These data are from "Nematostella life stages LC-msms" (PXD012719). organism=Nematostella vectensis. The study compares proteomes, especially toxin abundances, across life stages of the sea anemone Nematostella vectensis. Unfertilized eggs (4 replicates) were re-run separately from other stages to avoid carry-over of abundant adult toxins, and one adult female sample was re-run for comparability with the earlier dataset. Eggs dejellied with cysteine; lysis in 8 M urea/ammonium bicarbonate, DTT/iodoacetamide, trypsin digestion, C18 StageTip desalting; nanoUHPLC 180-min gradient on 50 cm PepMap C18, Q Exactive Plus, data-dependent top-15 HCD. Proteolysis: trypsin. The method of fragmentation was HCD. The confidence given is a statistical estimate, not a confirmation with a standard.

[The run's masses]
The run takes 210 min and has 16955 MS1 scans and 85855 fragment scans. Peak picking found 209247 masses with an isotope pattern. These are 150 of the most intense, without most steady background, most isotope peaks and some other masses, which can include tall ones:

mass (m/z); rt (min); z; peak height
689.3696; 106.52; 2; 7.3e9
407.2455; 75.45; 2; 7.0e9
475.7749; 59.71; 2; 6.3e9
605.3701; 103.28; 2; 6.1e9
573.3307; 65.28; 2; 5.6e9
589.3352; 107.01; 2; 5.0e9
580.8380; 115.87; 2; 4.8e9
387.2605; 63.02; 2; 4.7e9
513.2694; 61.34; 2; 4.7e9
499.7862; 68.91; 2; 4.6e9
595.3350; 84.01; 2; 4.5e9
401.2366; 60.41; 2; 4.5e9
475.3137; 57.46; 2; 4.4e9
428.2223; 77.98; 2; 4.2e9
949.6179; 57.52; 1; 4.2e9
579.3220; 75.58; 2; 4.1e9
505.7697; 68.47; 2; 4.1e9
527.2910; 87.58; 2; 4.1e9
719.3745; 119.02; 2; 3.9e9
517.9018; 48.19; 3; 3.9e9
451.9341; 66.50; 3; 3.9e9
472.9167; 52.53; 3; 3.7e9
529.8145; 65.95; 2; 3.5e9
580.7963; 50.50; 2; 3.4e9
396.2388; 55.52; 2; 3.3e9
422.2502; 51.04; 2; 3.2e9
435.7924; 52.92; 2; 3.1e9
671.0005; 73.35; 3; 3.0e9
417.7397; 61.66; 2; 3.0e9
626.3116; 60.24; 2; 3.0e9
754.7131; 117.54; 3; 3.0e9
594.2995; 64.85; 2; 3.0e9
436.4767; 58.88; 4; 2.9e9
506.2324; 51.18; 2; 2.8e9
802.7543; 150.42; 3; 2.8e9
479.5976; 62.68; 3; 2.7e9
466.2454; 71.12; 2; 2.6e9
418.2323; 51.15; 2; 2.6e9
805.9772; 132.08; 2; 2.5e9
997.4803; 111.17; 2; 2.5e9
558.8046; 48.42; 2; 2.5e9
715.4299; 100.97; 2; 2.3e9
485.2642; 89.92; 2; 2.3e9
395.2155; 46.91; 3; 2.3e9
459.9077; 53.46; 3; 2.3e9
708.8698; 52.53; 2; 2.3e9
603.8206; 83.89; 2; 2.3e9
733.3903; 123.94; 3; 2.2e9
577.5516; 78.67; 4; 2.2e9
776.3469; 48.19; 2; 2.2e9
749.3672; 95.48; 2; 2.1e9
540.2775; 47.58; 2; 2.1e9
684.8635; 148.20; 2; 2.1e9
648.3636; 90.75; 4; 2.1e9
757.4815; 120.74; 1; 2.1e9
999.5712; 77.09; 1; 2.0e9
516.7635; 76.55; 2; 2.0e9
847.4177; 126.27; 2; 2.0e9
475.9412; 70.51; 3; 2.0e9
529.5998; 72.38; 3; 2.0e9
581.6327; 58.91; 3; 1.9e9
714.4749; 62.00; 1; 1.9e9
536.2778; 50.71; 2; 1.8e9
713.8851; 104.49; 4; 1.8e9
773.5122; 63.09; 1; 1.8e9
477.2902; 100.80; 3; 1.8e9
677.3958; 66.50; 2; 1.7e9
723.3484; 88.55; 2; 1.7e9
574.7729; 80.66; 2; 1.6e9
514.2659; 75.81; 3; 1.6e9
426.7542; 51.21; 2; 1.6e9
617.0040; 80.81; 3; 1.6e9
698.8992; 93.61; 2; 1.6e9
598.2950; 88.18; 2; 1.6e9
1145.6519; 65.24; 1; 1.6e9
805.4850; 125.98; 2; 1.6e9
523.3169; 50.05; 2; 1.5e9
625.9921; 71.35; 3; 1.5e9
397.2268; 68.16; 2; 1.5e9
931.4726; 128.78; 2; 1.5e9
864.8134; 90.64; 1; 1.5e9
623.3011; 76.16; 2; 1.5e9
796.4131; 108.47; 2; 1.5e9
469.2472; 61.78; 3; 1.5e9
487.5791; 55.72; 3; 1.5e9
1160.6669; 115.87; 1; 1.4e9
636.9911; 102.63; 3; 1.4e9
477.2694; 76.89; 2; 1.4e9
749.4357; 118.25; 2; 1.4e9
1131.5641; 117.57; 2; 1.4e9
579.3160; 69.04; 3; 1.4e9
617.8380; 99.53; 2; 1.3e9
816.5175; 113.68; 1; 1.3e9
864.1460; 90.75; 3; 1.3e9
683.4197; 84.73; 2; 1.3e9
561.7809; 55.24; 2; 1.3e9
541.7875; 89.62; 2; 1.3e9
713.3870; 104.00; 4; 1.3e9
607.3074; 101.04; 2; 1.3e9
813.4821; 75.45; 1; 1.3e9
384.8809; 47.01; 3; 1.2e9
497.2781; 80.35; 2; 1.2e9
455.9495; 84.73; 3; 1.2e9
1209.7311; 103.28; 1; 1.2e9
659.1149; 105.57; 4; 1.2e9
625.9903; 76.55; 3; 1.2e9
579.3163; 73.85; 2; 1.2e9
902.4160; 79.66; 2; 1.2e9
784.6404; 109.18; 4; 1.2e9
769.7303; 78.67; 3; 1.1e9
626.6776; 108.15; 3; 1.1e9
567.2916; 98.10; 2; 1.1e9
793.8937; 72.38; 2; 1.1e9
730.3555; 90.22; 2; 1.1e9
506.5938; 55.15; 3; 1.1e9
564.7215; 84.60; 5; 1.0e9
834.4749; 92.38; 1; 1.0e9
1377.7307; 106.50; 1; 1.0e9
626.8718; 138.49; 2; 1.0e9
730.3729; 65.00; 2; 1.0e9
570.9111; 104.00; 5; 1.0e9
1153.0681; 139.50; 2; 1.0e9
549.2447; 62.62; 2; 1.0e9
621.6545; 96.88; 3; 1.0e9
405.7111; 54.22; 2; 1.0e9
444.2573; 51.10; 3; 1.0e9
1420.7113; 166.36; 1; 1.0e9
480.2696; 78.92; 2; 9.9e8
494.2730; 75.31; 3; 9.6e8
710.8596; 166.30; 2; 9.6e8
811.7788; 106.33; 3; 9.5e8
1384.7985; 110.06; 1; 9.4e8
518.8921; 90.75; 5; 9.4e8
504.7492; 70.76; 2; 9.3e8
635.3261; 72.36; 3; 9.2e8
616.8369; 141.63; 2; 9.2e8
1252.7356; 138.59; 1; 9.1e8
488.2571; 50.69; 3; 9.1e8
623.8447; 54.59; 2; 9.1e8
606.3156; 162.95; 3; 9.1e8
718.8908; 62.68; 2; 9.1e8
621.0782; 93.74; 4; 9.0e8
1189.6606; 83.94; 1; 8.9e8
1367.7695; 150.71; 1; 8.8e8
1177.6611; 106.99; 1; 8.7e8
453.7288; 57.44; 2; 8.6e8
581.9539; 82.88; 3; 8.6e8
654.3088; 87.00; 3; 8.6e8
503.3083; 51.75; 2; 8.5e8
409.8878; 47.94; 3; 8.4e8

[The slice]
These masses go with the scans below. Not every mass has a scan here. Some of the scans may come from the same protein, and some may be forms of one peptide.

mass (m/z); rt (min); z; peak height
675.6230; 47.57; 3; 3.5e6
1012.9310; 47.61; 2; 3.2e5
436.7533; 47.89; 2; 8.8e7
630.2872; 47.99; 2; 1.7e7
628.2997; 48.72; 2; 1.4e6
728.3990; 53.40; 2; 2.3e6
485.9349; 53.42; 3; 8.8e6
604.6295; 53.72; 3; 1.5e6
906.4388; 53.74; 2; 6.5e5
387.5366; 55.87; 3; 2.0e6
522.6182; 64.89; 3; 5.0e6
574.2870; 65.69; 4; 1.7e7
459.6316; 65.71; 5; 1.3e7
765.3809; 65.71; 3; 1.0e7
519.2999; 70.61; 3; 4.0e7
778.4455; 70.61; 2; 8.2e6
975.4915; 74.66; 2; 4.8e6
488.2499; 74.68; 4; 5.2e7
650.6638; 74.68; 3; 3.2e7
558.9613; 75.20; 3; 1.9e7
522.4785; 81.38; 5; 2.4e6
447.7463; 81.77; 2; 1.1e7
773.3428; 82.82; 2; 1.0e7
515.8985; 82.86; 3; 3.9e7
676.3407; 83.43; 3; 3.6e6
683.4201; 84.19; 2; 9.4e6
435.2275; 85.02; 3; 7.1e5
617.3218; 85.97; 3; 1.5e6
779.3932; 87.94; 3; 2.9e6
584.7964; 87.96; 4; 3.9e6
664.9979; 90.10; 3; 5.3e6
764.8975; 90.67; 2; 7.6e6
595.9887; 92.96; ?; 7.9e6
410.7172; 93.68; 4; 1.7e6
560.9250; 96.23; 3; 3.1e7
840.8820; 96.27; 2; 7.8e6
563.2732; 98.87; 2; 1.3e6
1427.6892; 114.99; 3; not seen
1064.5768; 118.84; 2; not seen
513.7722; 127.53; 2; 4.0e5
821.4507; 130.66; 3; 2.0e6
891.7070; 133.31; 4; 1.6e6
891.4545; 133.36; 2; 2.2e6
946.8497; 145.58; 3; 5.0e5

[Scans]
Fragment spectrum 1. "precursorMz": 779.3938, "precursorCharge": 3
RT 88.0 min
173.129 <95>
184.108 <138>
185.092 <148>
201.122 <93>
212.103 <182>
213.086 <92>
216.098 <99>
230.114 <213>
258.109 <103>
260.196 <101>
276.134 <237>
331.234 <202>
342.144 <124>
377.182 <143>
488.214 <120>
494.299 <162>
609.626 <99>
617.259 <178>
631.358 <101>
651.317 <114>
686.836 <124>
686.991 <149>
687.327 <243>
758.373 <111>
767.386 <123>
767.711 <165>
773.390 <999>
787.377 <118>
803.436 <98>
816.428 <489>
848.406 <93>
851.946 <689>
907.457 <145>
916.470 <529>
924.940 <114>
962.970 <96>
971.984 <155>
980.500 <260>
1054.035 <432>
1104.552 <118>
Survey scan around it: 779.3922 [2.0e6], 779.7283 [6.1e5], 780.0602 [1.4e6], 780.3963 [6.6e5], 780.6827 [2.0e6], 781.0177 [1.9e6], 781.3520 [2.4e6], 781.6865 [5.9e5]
Interpreted peaks:
260.196 y2 +LK
331.234 y3 +A
494.299 y4 +Y
631.358 y5 +H
803.436 y7 +TA
816.428 y14^2+
851.946 y15^2+ +A
916.470 y16^2+ +E
980.500 y17^2+ +Q
1054.035 y18^2+ +F
1104.552 y19^2+ +T
230.114 b2 +QT
377.182 b3 +F
907.457 y16-H2O^2+
971.984 y17-NH3^2+
212.103 b2-H2O
213.086 b2-NH3
488.214 b4-NH3
617.259 b5-NH3
758.373 b13-H2O^2+
773.390 prec-H2O^3+
258.109 int QE
276.134 int FQ
Ranked matches:
  QTFQEAAPFRDLETAHYALK, 99%

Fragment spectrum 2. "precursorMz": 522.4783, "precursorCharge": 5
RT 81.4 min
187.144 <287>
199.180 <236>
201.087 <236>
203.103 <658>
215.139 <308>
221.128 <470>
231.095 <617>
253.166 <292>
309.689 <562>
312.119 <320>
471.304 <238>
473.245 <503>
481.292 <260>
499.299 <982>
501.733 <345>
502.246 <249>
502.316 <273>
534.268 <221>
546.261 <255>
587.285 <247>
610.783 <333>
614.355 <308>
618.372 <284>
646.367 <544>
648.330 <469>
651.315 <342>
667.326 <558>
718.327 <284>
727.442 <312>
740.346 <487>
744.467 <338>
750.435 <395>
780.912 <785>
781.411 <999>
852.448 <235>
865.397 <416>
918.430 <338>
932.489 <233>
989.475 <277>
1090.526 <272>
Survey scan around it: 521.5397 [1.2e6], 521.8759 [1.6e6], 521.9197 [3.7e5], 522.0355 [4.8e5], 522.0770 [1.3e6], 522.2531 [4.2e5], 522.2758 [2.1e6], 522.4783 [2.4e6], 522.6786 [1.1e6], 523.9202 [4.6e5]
Interpreted peaks:
932.489 y8
499.299 b4
646.367 b5 +F
780.912 b13^2+
253.166 b2-NH3
481.292 b4-H2O
471.304 a4
618.372 a5
781.411 b13^2+ isotope
Ranked matches:
  LRQTFQEAAPFRDLETAHYALK picked at isotope +3, 60%
  anything else, 40%

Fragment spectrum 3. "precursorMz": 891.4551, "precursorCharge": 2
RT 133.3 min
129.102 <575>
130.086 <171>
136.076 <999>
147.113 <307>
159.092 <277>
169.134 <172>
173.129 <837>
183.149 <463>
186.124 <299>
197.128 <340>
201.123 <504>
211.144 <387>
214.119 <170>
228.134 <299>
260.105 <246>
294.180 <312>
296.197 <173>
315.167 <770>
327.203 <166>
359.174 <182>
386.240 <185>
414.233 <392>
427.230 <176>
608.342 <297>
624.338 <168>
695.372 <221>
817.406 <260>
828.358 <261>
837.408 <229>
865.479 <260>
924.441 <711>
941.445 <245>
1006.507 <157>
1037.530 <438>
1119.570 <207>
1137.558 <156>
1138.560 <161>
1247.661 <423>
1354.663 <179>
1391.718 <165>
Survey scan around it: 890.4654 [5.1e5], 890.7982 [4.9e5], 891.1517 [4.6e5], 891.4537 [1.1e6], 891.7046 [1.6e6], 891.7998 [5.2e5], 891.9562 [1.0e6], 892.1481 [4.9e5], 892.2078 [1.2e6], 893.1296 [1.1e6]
Interpreted peaks:
147.113 y1 +K
294.180 y2 +F
608.342 y5 +NTV
837.408 y7 +ND
924.441 y8 +S
1037.530 y9 +I
1247.661 y11 +PL
624.338 y11^2+
1391.718 y13 +GS
228.134 b2 +QV
129.102 y1-H2O
130.086 y1-NH3
315.167 int ISN
136.076 immonium Y
Ranked matches:
  QVYGSPLISNDNTVFK, 99%

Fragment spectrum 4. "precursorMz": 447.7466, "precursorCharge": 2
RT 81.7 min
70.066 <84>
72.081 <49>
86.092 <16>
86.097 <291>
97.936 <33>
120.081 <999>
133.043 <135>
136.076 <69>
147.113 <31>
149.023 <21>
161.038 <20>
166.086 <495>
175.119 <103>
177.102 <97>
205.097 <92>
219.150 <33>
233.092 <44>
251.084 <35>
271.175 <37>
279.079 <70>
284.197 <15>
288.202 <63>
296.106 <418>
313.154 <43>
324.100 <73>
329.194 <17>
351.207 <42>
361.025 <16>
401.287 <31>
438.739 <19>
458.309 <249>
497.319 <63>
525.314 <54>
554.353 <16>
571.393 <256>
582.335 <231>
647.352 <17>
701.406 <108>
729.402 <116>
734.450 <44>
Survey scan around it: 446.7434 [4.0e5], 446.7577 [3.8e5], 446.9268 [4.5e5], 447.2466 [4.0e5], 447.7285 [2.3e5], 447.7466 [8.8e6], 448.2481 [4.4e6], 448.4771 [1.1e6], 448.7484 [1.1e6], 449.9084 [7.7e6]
Interpreted peaks:
175.119 y1 +R
288.202 y2 +L
401.287 y3 +L
458.309 y4 +G
571.393 y5 +L
734.450 y6 +Y
324.100 b2 +C[Carbamidomethyl]Y
271.175 y2-NH3
133.043 a1
296.106 a2
438.739 prec-H2O^2+
284.197 int LGL
86.097 immonium L/I
136.076 immonium Y
Ranked matches:
  C[Carbamidomethyl]YLGLLR, 99%

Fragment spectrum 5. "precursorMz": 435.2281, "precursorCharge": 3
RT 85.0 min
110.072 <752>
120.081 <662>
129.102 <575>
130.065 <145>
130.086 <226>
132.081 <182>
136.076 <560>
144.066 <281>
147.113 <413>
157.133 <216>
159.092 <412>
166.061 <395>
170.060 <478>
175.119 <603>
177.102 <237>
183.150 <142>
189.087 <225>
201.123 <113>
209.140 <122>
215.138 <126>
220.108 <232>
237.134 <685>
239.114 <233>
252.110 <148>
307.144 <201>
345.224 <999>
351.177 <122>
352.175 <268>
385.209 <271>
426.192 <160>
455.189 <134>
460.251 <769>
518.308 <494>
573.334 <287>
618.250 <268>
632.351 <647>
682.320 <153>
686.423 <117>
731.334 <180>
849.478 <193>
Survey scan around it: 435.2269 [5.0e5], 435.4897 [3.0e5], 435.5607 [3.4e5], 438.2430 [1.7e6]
Interpreted peaks:
175.119 y1 +R
345.224 y3 +GL
460.251 y4 +D
573.334 y5 +L
686.423 y6 +L
849.478 y7 +Y
455.189 b4
618.250 b5 +Y
731.334 b6 +L
189.087 a2
110.072 immonium H
136.076 immonium Y
Ranked matches:
  DTTHYLLDGLR, 99%

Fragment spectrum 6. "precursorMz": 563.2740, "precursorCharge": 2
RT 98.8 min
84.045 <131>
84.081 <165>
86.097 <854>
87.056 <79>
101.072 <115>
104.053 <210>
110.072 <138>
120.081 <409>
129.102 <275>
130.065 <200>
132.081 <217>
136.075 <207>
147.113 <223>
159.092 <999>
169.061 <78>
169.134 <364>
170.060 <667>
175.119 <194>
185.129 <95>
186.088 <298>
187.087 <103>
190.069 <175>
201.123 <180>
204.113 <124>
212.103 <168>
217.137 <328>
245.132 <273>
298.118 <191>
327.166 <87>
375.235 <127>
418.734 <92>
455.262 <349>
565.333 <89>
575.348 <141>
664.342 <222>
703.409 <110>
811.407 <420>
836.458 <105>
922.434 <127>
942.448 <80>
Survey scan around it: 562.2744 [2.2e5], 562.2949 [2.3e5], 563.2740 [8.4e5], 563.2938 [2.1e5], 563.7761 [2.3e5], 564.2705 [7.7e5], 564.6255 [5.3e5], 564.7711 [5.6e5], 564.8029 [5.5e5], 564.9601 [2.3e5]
Interpreted peaks:
147.113 y1 +K
565.333 y5
811.407 y7 +DM
129.102 y1-H2O
201.123 y4-NH3^2+
922.434 y8-NH3
298.118 b2-NH3
84.045 immonium Q-NH3
84.081 immonium K-NH3
86.097 immonium L/I
101.072 immonium Q
104.053 immonium M
120.081 immonium F
159.092 immonium W
Ranked matches:
  WQDMFSALK, 90%

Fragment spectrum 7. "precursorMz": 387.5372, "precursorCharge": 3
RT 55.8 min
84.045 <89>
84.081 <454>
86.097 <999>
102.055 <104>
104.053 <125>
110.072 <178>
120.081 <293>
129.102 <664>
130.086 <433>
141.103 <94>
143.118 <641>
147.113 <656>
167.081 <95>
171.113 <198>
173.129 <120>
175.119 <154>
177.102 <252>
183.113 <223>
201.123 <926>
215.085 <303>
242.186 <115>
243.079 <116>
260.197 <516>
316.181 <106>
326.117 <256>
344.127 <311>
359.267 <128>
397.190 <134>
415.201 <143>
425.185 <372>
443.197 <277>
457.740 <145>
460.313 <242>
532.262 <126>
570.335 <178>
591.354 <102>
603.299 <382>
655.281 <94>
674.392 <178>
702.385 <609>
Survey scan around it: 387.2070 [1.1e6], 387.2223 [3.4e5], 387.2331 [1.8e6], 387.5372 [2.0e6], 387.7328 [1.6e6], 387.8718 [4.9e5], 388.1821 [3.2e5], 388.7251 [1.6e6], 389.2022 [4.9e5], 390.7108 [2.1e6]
Interpreted peaks:
147.113 y1 +K
260.197 y2 +L
316.181 y5^2+ +HYA
702.385 y6 +A
129.102 y1-H2O
130.086 y1-NH3
242.186 y2-H2O
457.740 y8-H2O^2+
201.123 a2
84.045 immonium E-H2O
84.081 immonium K-NH3
86.097 immonium L/I
102.055 immonium E
110.072 immonium H
Ranked matches:
  DLETAHYALK, 90%

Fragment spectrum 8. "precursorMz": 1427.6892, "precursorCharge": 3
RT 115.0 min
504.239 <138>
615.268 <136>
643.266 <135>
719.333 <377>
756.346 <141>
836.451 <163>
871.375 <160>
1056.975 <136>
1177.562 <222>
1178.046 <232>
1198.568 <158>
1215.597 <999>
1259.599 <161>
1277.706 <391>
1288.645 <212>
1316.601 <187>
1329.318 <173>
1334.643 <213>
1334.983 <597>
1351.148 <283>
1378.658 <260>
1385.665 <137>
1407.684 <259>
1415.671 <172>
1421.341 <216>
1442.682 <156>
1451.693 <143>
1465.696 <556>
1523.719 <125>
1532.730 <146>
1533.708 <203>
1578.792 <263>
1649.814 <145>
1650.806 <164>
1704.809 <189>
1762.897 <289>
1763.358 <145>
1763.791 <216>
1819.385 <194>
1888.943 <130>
Interpreted peaks:
504.239 y4
719.333 y6 +SQ
1215.597 y11
1378.658 y12 +Y
1465.696 y13 +S
1578.792 y14 +I
1649.814 y15 +A
1762.897 y16 +L
643.266 b5
756.346 b6 +L
871.375 b7 +D
1056.975 b18^2+
1177.562 b20^2+ +LQ
1351.148 b23^2+ +YLA
1407.684 b24^2+ +I
1532.730 b26^2+ +SY
615.268 y5-NH3
1198.568 y11-NH3
1442.682 b25-NH3^2+
1523.719 b26-H2O^2+
1421.341 prec-NH3^3+
1650.806 y15 isotope
Ranked matches:
  NYPMHLDNSSFLGLDRHDLQYLAISYPQSAISQNNEK picked at isotope +2, 90%

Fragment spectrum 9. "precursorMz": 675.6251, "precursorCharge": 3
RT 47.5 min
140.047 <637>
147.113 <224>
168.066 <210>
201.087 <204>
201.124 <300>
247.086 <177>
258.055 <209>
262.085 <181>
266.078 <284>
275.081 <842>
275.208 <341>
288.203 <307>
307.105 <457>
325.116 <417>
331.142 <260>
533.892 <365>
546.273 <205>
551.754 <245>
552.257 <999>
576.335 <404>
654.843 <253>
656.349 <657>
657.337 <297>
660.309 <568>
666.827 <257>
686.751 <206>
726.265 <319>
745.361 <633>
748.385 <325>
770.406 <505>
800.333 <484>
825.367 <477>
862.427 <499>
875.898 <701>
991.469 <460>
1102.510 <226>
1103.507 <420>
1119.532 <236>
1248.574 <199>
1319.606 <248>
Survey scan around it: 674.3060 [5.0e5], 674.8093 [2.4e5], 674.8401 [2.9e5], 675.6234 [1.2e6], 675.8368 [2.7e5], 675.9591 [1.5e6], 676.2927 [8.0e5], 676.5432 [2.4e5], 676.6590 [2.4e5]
Interpreted peaks:
147.113 y1 +K
275.208 y2 +K
576.335 y5 +ATE
748.385 y7 +GD
862.427 y8 +N
991.469 y9 +E
1119.532 y10 +Q
1248.574 y11 +E
1319.606 y12 +A
660.309 y12^2+
745.361 y14^2+ +GL
875.898 y16^2+ +TC[Carbamidomethyl]
275.081 b2 +NC[Carbamidomethyl]
1102.510 y10-NH3
551.754 y10-NH3^2+
258.055 b2-NH3
247.086 a2
201.087 int AE
262.085 int C[Carbamidomethyl]T
331.142 int C[Carbamidomethyl]GL
Ranked matches:
  NC[Carbamidomethyl]TC[Carbamidomethyl]GLAEQENGDATEKK, 99%

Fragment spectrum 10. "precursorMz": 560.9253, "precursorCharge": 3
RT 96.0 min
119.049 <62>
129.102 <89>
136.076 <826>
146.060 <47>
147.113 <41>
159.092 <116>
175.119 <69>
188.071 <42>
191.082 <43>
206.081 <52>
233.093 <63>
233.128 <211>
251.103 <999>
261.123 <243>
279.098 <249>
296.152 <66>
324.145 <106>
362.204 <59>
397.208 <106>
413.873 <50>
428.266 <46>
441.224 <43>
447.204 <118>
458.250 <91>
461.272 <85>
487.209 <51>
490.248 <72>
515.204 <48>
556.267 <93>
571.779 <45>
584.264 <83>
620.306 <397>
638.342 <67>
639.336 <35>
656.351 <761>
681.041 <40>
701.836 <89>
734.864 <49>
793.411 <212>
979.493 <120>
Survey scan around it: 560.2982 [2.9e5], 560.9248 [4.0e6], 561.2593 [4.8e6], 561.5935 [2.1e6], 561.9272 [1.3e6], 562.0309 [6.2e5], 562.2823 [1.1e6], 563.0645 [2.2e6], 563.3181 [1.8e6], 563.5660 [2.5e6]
Interpreted peaks:
175.119 y1 +R
458.250 y3 +PW
656.351 y5 +PT
793.411 y6 +H
397.208 y6^2+
979.493 y7 +W
490.248 y7^2+
571.779 y8^2+ +Y
620.306 y9^2+ +P
413.873 y9^3+
701.836 y10^2+ +Y
279.098 b2 +DY
441.224 y3-NH3
638.342 y5-H2O
251.103 a2
233.128 int YP-CO
261.123 int YP
296.152 int WH-CO
324.145 int WH
447.204 int PYW
487.209 int YWH
584.264 int PYWH
136.076 immonium Y
159.092 immonium W
Ranked matches:
  DYYPYWHPTPWR, 99%

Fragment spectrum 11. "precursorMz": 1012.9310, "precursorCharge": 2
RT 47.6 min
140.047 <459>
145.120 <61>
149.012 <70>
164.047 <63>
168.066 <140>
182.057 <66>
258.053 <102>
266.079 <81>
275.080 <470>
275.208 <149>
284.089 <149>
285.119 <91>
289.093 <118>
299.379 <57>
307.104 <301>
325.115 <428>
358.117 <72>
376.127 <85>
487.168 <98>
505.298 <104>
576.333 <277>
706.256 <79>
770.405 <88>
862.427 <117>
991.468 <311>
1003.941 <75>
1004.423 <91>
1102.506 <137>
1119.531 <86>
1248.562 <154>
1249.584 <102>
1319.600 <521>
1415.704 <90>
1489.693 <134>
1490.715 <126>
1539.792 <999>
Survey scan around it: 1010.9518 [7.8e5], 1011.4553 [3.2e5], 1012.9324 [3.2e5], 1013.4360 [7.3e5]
Same neutral mass as scan 9, at another charge and at about the same time. Shared peaks include scan 9's b2, y2, y5, y8, y9, y10, y11 and y12.
Interpreted peaks:
275.208 y2 +KK
505.298 y4 +TE
576.333 y5 +A
862.427 y8 +NGD
991.468 y9 +E
1119.531 y10 +Q
1248.562 y11 +E
1319.600 y12 +A
1489.693 y14 +GL
275.080 b2 +NC[Carbamidomethyl]
376.127 b3 +T
706.256 b6 +C[Carbamidomethyl]GL
1102.506 y10-NH3
258.053 b2-NH3
358.117 b3-H2O
1003.941 prec-H2O^2+
1004.423 prec-NH3^2+
Ranked matches:
  NC[Carbamidomethyl]TC[Carbamidomethyl]GLAEQENGDATEKK, 90%

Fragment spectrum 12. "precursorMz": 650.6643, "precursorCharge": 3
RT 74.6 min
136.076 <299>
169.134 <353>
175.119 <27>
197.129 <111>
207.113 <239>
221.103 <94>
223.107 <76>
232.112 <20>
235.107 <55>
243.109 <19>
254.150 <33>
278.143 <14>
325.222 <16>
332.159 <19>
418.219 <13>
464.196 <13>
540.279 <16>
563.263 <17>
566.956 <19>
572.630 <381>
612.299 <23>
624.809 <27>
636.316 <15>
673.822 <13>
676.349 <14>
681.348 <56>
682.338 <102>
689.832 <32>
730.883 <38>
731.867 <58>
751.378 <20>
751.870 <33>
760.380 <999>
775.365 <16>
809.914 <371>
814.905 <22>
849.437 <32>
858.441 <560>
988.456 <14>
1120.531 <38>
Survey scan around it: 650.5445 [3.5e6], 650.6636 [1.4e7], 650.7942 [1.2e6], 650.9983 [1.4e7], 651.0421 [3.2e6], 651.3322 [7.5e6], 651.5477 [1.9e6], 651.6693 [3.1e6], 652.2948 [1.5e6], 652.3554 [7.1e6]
Interpreted peaks:
175.119 y1 +R
418.219 y3 +WG
278.143 y4^2+ +H
612.299 y5 +G
775.365 y6 +Y
1120.531 y9 +PFT
682.338 y11^2+ +SR
731.867 y12^2+ +V
760.380 y13^2+ +G
809.914 y14^2+ +V
540.279 y14^3+
858.441 y15^2+ +P
572.630 y15^3+
235.107 b2 +AY
332.159 b3 +P
673.822 y11-NH3^2+
751.378 y13-H2O^2+
751.870 y13-NH3^2+
849.437 y15-H2O^2+
207.113 a2
169.134 int PV-CO
197.129 int PV
254.150 int PVG
136.076 immonium Y
Ranked matches:
  AYPVGVSRPFTYGHWGR, 99%

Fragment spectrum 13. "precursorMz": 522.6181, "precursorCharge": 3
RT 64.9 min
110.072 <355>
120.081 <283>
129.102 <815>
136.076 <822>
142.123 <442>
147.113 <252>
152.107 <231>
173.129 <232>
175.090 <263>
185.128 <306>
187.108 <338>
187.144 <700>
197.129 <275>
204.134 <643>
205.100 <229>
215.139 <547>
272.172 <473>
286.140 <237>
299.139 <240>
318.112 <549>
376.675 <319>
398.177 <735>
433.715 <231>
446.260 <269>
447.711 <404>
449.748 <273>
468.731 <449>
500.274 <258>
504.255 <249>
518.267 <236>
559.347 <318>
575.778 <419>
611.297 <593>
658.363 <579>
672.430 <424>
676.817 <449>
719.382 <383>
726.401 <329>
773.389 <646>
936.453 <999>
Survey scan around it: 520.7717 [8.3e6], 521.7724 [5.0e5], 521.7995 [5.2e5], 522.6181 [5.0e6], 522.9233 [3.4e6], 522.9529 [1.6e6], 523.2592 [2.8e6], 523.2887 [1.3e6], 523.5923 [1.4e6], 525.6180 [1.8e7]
Interpreted peaks:
147.113 y1 +K
204.134 y2 +G
446.260 y4 +LE
559.347 y5 +L
672.430 y6 +L
726.401 y13^2+
398.177 b7^2+
447.711 b8^2+ +V
504.255 b9^2+ +L
129.102 y1-H2O
187.108 y2-NH3
110.072 immonium H
Ranked matches:
  [Carbamyl]-AGTDRHNVLLLEGK, 65%
  anything else, 35%

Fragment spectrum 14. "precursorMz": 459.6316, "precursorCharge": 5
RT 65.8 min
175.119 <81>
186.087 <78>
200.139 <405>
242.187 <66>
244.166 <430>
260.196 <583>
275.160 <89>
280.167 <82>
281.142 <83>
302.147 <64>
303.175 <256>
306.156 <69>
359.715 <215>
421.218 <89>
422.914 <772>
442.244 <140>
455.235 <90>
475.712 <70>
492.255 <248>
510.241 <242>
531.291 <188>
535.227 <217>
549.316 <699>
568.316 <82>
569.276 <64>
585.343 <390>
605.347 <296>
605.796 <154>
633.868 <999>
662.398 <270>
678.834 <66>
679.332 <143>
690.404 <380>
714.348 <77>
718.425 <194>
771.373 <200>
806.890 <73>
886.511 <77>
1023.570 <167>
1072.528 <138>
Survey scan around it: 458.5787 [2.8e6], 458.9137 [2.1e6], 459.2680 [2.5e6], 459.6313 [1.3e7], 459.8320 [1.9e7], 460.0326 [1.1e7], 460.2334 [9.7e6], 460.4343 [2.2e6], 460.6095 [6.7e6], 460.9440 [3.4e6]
Interpreted peaks:
260.196 y2 +LK
1072.528 y8
678.834 y10^2+ +FH
714.348 y11^2+ +A
771.373 y12^2+ +N
806.890 y13^2+ +A
455.235 b4
569.276 b5 +N
242.187 y2-H2O
Ranked matches:
  NSRPNIANAFHYQDKYDLK, 90%

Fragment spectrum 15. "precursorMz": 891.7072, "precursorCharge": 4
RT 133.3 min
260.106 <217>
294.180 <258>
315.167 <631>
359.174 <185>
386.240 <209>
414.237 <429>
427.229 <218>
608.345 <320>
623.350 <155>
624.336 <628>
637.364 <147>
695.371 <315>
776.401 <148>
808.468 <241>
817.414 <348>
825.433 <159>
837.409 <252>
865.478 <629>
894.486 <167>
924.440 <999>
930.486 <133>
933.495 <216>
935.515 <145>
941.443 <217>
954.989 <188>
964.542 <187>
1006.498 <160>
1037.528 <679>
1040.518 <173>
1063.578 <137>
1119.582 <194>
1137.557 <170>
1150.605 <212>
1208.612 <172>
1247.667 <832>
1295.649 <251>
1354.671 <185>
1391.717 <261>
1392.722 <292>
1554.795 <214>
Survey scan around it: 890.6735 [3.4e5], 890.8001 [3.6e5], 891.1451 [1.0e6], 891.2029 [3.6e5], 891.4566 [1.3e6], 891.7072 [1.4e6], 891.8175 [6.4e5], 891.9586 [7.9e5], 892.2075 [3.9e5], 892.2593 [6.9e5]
Interpreted peaks:
294.180 y2 +FK
608.345 y5 +NTV
837.409 y7 +ND
924.440 y8 +S
1037.528 y9 +I
1150.605 y10 +L
1247.667 y11 +P
624.336 y11^2+
1391.717 y13 +GS
1554.795 y14 +Y
1006.498 y18^2+
315.167 b3 +SLN
414.237 b4 +V
1354.671 b12
825.433 b15^2+ +PVV
954.989 b17^2+ +MQ
386.240 a4
260.106 int MQ
359.174 int VMQ
1392.722 y13 isotope
Ranked matches:
  SLNVLSNNEFHVPVVMQVYGSPLISNDNTVFK picked at isotope +2, 90%

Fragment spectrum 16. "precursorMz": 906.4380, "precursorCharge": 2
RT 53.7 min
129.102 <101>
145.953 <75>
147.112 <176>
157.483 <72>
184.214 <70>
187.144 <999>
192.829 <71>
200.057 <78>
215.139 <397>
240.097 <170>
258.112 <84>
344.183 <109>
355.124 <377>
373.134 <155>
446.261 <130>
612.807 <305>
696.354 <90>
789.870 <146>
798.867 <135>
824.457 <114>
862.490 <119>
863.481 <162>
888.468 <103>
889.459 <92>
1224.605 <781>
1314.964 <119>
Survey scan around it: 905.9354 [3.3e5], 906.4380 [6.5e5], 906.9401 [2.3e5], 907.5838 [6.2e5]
Interpreted peaks:
147.112 y1 +K
446.261 y4 +GEL
696.354 y6 +SY
824.457 y7 +K
1224.605 y11
612.807 y11^2+
798.867 y14^2+ +EQD
215.139 b2 +TI
344.183 b3 +E
129.102 y1-H2O
789.870 y14-H2O^2+
187.144 a2
355.124 int EQD-H2O
373.134 int EQD
Ranked matches:
  TIEQDPTSDKSYGELK picked at isotope +1, 90%

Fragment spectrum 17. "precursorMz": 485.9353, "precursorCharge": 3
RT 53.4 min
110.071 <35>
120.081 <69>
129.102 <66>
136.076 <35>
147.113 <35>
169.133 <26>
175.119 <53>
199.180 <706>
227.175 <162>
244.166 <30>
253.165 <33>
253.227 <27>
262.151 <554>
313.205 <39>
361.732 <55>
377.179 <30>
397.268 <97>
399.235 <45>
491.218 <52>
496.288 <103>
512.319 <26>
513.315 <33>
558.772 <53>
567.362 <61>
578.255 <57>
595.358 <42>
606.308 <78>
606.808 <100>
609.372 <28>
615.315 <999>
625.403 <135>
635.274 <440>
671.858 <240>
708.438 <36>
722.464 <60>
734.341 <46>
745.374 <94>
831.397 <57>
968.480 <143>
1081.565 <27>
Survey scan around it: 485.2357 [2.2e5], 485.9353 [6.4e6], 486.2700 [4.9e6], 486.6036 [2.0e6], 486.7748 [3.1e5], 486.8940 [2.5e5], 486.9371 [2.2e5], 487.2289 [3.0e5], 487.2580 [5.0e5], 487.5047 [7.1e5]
Interpreted peaks:
175.119 y1 +R
262.151 y2 +S
377.179 y3 +D
491.218 y4 +N
578.255 y5 +S
635.274 y6 +G
734.341 y7 +V
831.397 y8 +P
558.772 y10^2+ +RE
615.315 y11^2+ +L
671.858 y12^2+ +I
227.175 b2 +LI
625.403 b5 +LRE
313.205 b5^2+
361.732 b6^2+ +P
606.308 y11-H2O^2+
606.808 y11-NH3^2+
199.180 a2
399.235 int LRE
496.288 int LREP
512.319 int ILRE
Ranked matches:
  LILREPVGSNDSR, 99%

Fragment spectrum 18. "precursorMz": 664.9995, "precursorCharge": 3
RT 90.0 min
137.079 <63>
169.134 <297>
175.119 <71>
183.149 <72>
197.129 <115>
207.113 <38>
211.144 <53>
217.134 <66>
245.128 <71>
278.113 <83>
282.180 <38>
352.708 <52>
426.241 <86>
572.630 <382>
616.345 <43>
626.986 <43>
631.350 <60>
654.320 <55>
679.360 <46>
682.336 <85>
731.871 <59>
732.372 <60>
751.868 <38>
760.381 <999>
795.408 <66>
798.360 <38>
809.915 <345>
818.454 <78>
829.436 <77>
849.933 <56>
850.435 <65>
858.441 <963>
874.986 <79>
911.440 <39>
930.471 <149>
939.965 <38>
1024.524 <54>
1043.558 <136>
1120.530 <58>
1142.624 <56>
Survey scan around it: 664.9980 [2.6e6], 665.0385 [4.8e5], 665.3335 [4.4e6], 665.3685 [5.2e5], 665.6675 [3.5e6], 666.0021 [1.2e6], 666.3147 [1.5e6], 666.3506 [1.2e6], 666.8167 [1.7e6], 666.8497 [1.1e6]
Against scan 12, this peptide measures about 43.01 Da heavier. Recurring here: that scan's y1, y9, y11^2+, y12^2+, y13^2+, y14^2+, y15^2+ and y15^3+. Shifted by that mass: that scan's b2 to 278.113.
Interpreted peaks:
175.119 y1 +R
1120.530 y9
682.336 y11^2+ +SR
731.871 y12^2+ +V
760.381 y13^2+ +G
809.915 y14^2+ +V
858.441 y15^2+ +P
572.630 y15^3+
939.965 y16^2+ +Y
626.986 y16^3+
278.113 b2 +[Carbamyl]-AY
751.868 y13-NH3^2+
849.933 y15-NH3^2+
169.134 int PV-CO
197.129 int PV
217.134 int PF-CO
245.128 int PF
732.372 y12^2+ isotope
850.435 y15-NH3^2+ isotope
Ranked matches:
  [Carbamyl]-AYPVGVSRPFTYGHWGR, 80%
  anything else, 20%

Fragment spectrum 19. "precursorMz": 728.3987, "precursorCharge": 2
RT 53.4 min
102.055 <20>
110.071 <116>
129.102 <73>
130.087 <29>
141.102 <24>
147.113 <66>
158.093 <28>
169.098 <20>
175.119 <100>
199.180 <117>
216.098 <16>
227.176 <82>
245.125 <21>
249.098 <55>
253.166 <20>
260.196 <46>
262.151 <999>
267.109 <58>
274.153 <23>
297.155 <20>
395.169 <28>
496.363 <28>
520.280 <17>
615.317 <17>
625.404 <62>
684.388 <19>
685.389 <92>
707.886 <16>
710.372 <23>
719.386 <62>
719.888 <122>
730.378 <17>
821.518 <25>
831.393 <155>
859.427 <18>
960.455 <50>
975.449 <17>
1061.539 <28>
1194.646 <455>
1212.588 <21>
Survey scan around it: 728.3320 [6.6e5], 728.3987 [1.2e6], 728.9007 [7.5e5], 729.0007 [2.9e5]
Same neutral mass as scan 17, at another charge and at about the same time. Shared peaks include scan 17's b2, b5, y1, y2, y8 and y11^2+.
Interpreted peaks:
175.119 y1 +R
262.151 y2 +S
831.393 y8
960.455 y9 +E
615.317 y11^2+ +LR
227.176 b2 +LI
496.363 b4 +LR
625.404 b5 +E
821.518 b7 +PV
1194.646 b11
158.093 y1-NH3
245.125 y2-NH3
1212.588 y11-NH3
199.180 a2
719.386 prec-H2O^2+
719.888 prec-NH3^2+
102.055 immonium E
Ranked matches:
  LILREPVGSNDSR, 99%

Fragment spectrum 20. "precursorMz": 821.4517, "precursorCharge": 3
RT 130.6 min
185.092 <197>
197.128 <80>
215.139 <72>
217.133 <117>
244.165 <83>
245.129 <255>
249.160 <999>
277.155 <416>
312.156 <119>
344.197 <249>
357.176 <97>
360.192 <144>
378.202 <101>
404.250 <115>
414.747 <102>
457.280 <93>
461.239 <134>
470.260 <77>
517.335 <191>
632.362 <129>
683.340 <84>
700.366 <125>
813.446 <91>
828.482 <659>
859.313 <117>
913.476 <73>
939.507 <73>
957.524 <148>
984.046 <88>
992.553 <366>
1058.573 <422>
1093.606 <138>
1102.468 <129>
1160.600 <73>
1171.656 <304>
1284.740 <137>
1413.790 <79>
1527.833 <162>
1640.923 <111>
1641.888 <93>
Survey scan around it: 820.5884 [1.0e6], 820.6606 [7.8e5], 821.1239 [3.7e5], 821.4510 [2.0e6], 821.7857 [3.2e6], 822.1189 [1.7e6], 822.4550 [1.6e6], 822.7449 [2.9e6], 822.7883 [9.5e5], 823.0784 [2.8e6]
Interpreted peaks:
404.250 y3 +KEK
517.335 y4 +L
632.362 y5 +D
828.482 y7 +PV
414.747 y7^2+
957.524 y8 +E
1058.573 y9 +T
1171.656 y10 +L
1284.740 y11 +L
1413.790 y12 +E
1527.833 y13 +N
1640.923 y14 +L
992.553 y17^2+ +PFV
1093.606 y19^2+ +TT
277.155 b2 +YL
378.202 b3 +T
939.507 y8-H2O
470.260 y8-H2O^2+
984.046 y17-NH3^2+
360.192 b3-H2O
461.239 b4-H2O
1160.600 b10-H2O
249.160 a2
197.128 int PV
215.139 int LT
217.133 int PF-CO
245.129 int PF
312.156 int PVD
344.197 int PFV
357.176 int LNE
457.280 int PFVL
700.366 int PFVLNE
Ranked matches:
  YLTTPFVLNELLTEPVDLKEK, 99%

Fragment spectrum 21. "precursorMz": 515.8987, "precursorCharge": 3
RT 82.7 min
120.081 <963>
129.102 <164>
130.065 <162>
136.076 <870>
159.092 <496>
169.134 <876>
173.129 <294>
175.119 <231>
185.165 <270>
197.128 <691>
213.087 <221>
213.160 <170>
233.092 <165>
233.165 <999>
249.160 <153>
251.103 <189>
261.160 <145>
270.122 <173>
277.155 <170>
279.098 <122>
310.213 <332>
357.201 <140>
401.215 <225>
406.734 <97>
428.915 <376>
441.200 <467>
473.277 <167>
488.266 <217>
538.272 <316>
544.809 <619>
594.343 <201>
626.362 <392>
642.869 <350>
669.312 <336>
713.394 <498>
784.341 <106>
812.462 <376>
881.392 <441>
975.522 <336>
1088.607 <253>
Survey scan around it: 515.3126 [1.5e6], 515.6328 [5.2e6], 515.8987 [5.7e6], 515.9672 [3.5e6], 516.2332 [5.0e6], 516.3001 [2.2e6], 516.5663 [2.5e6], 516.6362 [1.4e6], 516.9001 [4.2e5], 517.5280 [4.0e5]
Interpreted peaks:
175.119 y1 +R
538.272 y4 +PHE
669.312 y5 +M
784.341 y6 +D
881.392 y7 +P
441.200 y7^2+
279.098 b2 +YD
251.103 a2
136.076 immonium Y
159.092 immonium W
Ranked matches:
  YDWTVPDMPHER, 98%

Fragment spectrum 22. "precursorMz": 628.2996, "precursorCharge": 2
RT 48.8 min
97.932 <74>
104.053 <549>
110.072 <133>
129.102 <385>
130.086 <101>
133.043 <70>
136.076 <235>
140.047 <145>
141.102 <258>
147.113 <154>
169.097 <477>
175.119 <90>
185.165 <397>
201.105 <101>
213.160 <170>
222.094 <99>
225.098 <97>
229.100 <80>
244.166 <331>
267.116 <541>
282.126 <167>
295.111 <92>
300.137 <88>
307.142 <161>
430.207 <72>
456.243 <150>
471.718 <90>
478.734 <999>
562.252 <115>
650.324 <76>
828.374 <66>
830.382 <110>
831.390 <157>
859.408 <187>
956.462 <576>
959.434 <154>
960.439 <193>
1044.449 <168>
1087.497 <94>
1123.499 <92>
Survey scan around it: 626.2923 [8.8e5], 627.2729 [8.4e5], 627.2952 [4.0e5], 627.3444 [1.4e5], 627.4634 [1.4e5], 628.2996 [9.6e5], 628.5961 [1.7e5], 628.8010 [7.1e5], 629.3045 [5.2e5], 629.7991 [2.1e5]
Interpreted peaks:
147.113 y1 +K
307.142 y2 +C[Carbamidomethyl]
859.408 y7
430.207 y7^2+
956.462 y8 +P
478.734 y8^2+
1087.497 y9 +M
169.097 b2 +AP
300.137 b3 +M
129.102 y1-H2O
130.086 y1-NH3
282.126 b3-H2O
141.102 a2
201.105 int PM-CO
229.100 int PM
650.324 int PPNQNV
104.053 immonium M
133.043 immonium C(cam)
Ranked matches:
  APMPPNQNVC[Carbamidomethyl]K, 99%

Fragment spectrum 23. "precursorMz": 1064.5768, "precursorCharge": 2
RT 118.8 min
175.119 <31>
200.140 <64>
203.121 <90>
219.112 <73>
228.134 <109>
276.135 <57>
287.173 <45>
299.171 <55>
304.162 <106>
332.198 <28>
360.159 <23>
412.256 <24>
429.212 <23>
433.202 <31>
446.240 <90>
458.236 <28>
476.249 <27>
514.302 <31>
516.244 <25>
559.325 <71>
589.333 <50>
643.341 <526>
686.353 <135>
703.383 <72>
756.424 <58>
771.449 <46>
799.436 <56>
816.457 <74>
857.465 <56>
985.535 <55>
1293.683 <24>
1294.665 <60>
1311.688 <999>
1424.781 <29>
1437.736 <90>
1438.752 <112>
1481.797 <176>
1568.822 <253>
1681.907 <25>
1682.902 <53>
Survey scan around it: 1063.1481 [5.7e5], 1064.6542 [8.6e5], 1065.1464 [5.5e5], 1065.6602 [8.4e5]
Interpreted peaks:
175.119 y1 +R
304.162 y2 +E
433.202 y3 +E
643.341 y5 +PL
756.424 y6 +L
857.465 y7 +T
985.535 y8 +Q
1311.688 y11 +PTQ
1424.781 y12 +L
1481.797 y13 +G
1568.822 y14 +S
1681.907 y15 +L
219.112 b2 +FA
332.198 b3 +I
446.240 b4 +N
559.325 b5 +L
703.383 b7 +SG
816.457 b8 +L
1293.683 y11-H2O
1294.665 y11-NH3
429.212 b4-NH3
686.353 b7-NH3
799.436 b8-NH3
200.140 int IN-CO
228.134 int IN
299.171 int AIN
412.256 int AINL
1682.902 y15 isotope
Ranked matches:
  FAINLSGLPTQQTLPLEER picked at isotope +1, 99%

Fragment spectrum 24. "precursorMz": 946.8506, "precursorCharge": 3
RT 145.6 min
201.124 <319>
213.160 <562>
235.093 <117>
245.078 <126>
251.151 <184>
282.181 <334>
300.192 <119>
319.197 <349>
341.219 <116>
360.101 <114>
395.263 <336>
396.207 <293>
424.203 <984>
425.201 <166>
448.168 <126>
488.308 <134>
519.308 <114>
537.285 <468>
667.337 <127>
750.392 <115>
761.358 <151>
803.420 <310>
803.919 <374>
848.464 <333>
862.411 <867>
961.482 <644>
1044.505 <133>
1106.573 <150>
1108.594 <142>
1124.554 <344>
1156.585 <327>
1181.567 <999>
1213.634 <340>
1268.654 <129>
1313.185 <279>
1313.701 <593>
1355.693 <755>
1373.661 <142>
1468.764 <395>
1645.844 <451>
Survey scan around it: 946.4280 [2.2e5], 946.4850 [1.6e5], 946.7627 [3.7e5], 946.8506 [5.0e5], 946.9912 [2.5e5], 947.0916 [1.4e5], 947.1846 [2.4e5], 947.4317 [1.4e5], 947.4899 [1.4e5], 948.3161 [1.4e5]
Interpreted peaks:
488.308 y4
750.392 y6 +FD
1645.844 y14
1156.585 y20^2+
1313.185 y23^2+ +SIL
213.160 b2 +VI
300.192 b3 +S
282.181 b3-H2O
395.263 b4-H2O
Ranked matches:
  VISILTSLVEHPSQDNQIIFDLIDK picked at isotope +1, 90%

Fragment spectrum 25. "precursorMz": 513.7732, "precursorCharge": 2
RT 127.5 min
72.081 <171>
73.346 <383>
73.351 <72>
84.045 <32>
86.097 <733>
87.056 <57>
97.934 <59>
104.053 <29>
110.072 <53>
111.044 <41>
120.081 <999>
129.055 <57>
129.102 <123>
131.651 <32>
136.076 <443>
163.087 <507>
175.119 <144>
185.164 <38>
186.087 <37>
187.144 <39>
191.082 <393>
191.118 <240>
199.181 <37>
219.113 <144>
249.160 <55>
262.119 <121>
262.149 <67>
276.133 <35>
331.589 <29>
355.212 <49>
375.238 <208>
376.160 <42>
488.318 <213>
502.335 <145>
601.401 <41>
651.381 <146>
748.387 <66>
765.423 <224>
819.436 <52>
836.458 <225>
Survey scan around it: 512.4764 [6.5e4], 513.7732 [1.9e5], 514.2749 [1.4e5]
Interpreted peaks:
175.119 y1 +R
262.149 y2 +S
375.238 y3 +L
488.318 y4 +I
651.381 y5 +Y
765.423 y6 +N
836.458 y7 +A
191.082 b1 +[Carbamyl]-F
262.119 b2 +A
376.160 b3 +N
748.387 y6-NH3
819.436 y7-NH3
163.087 a1
186.087 int AN
86.097 immonium L/I
87.056 immonium N
120.081 immonium F
136.076 immonium Y
Ranked matches:
  [Carbamyl]-FANYILSR, 90%

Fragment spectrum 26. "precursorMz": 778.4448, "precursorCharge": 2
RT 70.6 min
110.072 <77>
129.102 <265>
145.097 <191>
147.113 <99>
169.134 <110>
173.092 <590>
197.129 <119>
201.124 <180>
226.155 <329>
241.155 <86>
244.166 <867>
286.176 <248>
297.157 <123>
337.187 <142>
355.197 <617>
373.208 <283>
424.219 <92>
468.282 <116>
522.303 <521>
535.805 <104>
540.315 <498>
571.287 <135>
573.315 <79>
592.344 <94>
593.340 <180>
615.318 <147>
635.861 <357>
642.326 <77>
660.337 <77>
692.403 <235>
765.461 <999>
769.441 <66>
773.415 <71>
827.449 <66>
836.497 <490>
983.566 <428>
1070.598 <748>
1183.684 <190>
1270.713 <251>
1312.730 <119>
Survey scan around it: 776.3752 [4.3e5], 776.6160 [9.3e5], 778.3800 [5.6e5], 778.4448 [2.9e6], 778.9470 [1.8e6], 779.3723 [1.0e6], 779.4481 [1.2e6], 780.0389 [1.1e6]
Interpreted peaks:
147.113 y1 +K
244.166 y2 +P
540.315 y5 +PAQ
765.461 y7 +PK
836.497 y8 +A
983.566 y9 +F
1070.598 y10 +S
535.805 y10^2+
1183.684 y11 +L
592.344 y11^2+
1270.713 y12 +S
635.861 y12^2+
692.403 y13^2+ +L
173.092 b2 +TA
286.176 b3 +L
373.208 b4 +S
1312.730 b13
129.102 y1-H2O
226.155 y2-H2O
355.197 b4-H2O
468.282 b5-H2O
773.415 b8-H2O
145.097 a2
769.441 prec-H2O^2+
201.124 int LS
297.157 int PAQ
522.303 int PKPAQ
Ranked matches:
  TALSLSFAPKPAQPK, 99%

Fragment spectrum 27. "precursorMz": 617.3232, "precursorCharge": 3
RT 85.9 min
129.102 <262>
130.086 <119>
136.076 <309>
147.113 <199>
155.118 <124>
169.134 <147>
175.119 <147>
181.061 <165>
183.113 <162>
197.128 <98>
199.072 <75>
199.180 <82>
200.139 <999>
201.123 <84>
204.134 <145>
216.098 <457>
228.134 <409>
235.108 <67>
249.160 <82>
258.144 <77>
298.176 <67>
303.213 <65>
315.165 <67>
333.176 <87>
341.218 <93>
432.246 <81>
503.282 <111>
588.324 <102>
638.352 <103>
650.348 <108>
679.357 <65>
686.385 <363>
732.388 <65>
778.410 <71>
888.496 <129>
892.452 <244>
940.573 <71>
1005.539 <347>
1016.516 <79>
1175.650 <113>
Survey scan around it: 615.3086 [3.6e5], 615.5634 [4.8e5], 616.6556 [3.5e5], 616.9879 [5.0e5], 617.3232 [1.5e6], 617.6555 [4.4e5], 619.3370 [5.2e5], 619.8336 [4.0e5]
Interpreted peaks:
147.113 y1 +K
638.352 y5
888.496 y7 +HI
1175.650 y10 +TSV
588.324 y10^2+
686.385 y12^2+ +PV
216.098 b2 +SQ
129.102 y1-H2O
130.086 y1-NH3
258.144 y2-NH3
199.072 b2-NH3
298.176 int PVT
136.076 immonium Y
Ranked matches:
  SQFDPVTSVHIYSIQK picked at isotope +1, 90%

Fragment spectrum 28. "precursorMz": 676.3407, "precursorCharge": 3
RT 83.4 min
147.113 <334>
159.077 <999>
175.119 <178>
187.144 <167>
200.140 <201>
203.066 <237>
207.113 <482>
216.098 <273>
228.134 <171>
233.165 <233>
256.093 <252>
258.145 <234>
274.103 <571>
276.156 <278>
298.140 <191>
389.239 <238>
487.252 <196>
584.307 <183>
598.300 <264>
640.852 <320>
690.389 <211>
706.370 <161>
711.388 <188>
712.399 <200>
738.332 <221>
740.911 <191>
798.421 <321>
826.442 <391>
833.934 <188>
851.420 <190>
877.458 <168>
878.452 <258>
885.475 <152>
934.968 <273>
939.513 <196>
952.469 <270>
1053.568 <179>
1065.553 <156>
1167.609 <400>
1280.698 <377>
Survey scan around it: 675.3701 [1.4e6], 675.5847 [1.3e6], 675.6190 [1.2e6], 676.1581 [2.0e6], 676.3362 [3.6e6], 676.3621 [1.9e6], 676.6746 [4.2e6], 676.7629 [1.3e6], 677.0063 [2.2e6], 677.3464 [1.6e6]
Interpreted peaks:
147.113 y1 +K
276.156 y2 +E
389.239 y3 +I
712.399 y6 +HSV
826.442 y7 +N
1053.568 y9 +NI
1167.609 y10 +N
584.307 y10^2+
1280.698 y11 +L
640.852 y11^2+
690.389 y12^2+ +V
740.911 y13^2+ +T
798.421 y14^2+ +D
833.934 y15^2+ +A
877.458 y16^2+ +S
934.968 y17^2+ +D
159.077 b2 +SA
274.103 b3 +D
258.145 y2-H2O
256.093 b3-H2O
200.140 int LN-CO
203.066 int DS
228.134 int LN
Ranked matches:
  SADSADTVLNNINHSVIEK, 99%

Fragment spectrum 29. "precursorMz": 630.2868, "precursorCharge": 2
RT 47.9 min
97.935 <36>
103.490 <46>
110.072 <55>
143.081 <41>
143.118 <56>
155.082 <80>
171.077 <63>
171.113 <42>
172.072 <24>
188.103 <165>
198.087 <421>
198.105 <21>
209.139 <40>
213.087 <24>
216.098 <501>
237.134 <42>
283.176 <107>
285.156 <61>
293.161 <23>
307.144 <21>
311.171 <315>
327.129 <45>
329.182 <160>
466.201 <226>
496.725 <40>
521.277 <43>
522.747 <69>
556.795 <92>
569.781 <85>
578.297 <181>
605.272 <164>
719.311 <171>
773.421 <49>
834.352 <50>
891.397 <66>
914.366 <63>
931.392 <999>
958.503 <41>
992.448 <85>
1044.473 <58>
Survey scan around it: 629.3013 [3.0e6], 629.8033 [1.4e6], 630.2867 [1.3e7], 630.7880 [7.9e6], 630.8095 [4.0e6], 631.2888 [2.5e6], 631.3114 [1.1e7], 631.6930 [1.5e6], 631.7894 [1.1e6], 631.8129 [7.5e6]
Interpreted peaks:
307.144 y2 +C[Carbamidomethyl]K
605.272 y5 +PNS
719.311 y6 +N
834.352 y7 +D
931.392 y8 +P
466.201 y8^2+
1044.473 y9 +I
522.747 y9^2+
216.098 b2 +NT
329.182 b3 +I
914.366 y8-NH3
198.087 b2-H2O
311.171 b3-H2O
188.103 a2
213.087 int PD
327.129 int PDN
Ranked matches:
  NTIPDNPNSC[Carbamidomethyl]K, 99%

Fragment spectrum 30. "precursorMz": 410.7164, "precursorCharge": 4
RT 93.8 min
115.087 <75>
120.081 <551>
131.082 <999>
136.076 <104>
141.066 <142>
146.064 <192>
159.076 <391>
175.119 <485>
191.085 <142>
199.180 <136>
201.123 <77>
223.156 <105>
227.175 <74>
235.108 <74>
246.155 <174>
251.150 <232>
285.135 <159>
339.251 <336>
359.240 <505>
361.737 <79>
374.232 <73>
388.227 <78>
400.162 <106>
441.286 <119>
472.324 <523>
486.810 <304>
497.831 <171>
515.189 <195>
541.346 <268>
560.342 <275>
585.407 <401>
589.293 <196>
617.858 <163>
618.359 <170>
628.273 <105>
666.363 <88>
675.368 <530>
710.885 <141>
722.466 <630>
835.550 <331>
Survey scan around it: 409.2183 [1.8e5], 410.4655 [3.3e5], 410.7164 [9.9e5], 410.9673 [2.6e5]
Interpreted peaks:
175.119 y1 +R
246.155 y2 +A
359.240 y3 +L
472.324 y4 +L
585.407 y5 +L
722.466 y6 +H
361.737 y6^2+
835.550 y7 +L
486.810 y8^2+ +H
560.342 y9^2+ +F
617.858 y10^2+ +D
675.368 y11^2+ +D
710.885 y12^2+ +A
666.363 y11-H2O^2+
191.085 a2
131.082 int SA-CO
141.066 int SA-H2O
159.076 int SA
199.180 int LL-CO
223.156 int HL-CO
227.175 int LL
251.150 int HL
285.135 int FH
400.162 int DFH
515.189 int DDFH
120.081 immonium F
618.359 y10^2+ isotope
Ranked matches:
  MSADDFHLHLLLAR picked at isotope +1, 99%

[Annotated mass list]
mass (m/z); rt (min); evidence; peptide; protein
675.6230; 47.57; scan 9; NC[Carbamidomethyl]TC[Carbamidomethyl]GLAEQENGDATEKK; v1g167244
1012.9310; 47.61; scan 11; NC[Carbamidomethyl]TC[Carbamidomethyl]GLAEQENGDATEKK; v1g167244
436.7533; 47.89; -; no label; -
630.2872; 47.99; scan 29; NTIPDNPNSC[Carbamidomethyl]K; Protein DD3-3 (A7S197)
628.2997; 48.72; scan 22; APMPPNQNVC[Carbamidomethyl]K; Dolichyl-diphosphooligosaccharide--protein glycosyltransferase subunit 2 (A7SI16)
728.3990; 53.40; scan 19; LILREPVGSNDSR; v1g167244
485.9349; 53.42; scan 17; LILREPVGSNDSR; v1g167244
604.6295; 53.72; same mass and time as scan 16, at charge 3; TIEQDPTSDKSYGELK picked at isotope +1; Uncharacterized protein (A7T095)
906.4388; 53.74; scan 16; TIEQDPTSDKSYGELK picked at isotope +1; Uncharacterized protein (A7T095)
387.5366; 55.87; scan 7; DLETAHYALK; Dolichyl-diphosphooligosaccharide--protein glycosyltransferase subunit 2 (A7SI16)
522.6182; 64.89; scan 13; [Carbamyl]-AGTDRHNVLLLEGK (uncertain); Protein DD3-3 (A7S197), if the peptide is right
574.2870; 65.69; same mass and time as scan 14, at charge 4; NSRPNIANAFHYQDKYDLK; Protein DD3-3 (A7S197)
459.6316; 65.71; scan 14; NSRPNIANAFHYQDKYDLK; Protein DD3-3 (A7S197)
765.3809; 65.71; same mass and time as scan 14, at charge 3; NSRPNIANAFHYQDKYDLK; Protein DD3-3 (A7S197)
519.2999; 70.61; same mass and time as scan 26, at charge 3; TALSLSFAPKPAQPK; v1g167244
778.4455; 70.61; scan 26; TALSLSFAPKPAQPK; v1g167244
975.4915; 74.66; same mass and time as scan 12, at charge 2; AYPVGVSRPFTYGHWGR; Protein DD3-3 (A7S197)
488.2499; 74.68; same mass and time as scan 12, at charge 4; AYPVGVSRPFTYGHWGR; Protein DD3-3 (A7S197)
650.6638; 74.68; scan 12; AYPVGVSRPFTYGHWGR; Protein DD3-3 (A7S197)
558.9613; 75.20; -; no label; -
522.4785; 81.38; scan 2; LRQTFQEAAPFRDLETAHYALK picked at isotope +3 (uncertain); Dolichyl-diphosphooligosaccharide--protein glycosyltransferase subunit 2 (A7SI16), if the peptide is right
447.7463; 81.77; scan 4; C[Carbamidomethyl]YLGLLR; Mini-chromosome maintenance complex-binding protein (A7RN02)
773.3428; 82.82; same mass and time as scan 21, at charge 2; YDWTVPDMPHER; Protein DD3-3 (A7S197)
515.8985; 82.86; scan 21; YDWTVPDMPHER; Protein DD3-3 (A7S197)
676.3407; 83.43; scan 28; SADSADTVLNNINHSVIEK; Mini-chromosome maintenance complex-binding protein (A7RN02)
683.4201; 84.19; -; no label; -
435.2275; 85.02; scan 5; DTTHYLLDGLR; Uncharacterized protein (A7T095)
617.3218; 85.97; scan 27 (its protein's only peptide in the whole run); SQFDPVTSVHIYSIQK picked at isotope +1; DNA polymerase delta subunit 3 (A7SVP8) (rests on one peptide)
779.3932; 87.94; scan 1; QTFQEAAPFRDLETAHYALK; Dolichyl-diphosphooligosaccharide--protein glycosyltransferase subunit 2 (A7SI16)
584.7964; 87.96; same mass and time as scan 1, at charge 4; QTFQEAAPFRDLETAHYALK; Dolichyl-diphosphooligosaccharide--protein glycosyltransferase subunit 2 (A7SI16)
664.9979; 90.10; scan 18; [Carbamyl]-AYPVGVSRPFTYGHWGR (uncertain); Protein DD3-3 (A7S197), if the peptide is right
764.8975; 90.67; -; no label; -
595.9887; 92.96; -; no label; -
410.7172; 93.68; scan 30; MSADDFHLHLLLAR picked at isotope +1; Mini-chromosome maintenance complex-binding protein (A7RN02)
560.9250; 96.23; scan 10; DYYPYWHPTPWR; Protein DD3-3 (A7S197)
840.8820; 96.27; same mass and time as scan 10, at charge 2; DYYPYWHPTPWR; Protein DD3-3 (A7S197)
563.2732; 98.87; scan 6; WQDMFSALK; Gasdermin pore forming domain-containing protein (A7T146)
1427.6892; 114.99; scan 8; NYPMHLDNSSFLGLDRHDLQYLAISYPQSAISQNNEK picked at isotope +2; Protein DD3-3 (A7S197)
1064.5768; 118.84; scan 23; FAINLSGLPTQQTLPLEER picked at isotope +1; Mini-chromosome maintenance complex-binding protein (A7RN02)
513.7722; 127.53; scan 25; [Carbamyl]-FANYILSR; Dolichyl-diphosphooligosaccharide--protein glycosyltransferase subunit 2 (A7SI16)
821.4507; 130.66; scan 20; YLTTPFVLNELLTEPVDLKEK; Gasdermin pore forming domain-containing protein (A7T146)
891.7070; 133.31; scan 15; SLNVLSNNEFHVPVVMQVYGSPLISNDNTVFK picked at isotope +2; Dolichyl-diphosphooligosaccharide--protein glycosyltransferase subunit 2 (A7SI16)
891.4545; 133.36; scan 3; QVYGSPLISNDNTVFK; Dolichyl-diphosphooligosaccharide--protein glycosyltransferase subunit 2 (A7SI16)
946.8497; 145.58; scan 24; VISILTSLVEHPSQDNQIIFDLIDK picked at isotope +1; Uncharacterized protein (A7T095)

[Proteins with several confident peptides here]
- Scans 1, 3, 7, 15, 22 and 25: 6 peptides of Dolichyl-diphosphooligosaccharide--protein glycosyltransferase subunit 2 (NEMVEDRAFT_v1g245416, A7SI16). These scans cover residues 36-55, 62-72, 235-242 and 257-288 of its 652 residues. Scan 2 may belong here too.
- Scans 4, 23, 28 and 30: 4 peptides of Mini-chromosome maintenance complex-binding protein (NEMVEDRAFT_v1g160748, A7RN02). These scans cover residues 378-396, 523-541, 544-550 and 579-592 of its 627 residues.
- Scans 5, 16 and 24: 3 peptides of Uncharacterized protein (NEMVEDRAFT_v1g248321, A7T095). These scans cover residues 481-496, 546-556 and 799-823 of its 1012 residues.
- Scans 6 and 20: 2 peptides of Gasdermin pore forming domain-containing protein (NEMVEDRAFT_v1g248453, A7T146). These scans cover residues 52-72 and 128-136 of its 472 residues.
- Scans 8, 10, 12, 14, 21 and 29: 6 peptides of Protein DD3-3 (NEMVEDRAFT_v1g100529, A7S197). These scans cover residues 100-110, 174-185, 280-291, 317-335 and 459-512 of its 555 residues. Scans 13 and 18 may belong here too.
- Scans 9, 11, 17, 19 and 26: 3 peptides of Anamorsin homolog (v1g167244, A7S710). These scans cover residues 92-104, 147-161 and 220-237 of its 282 residues.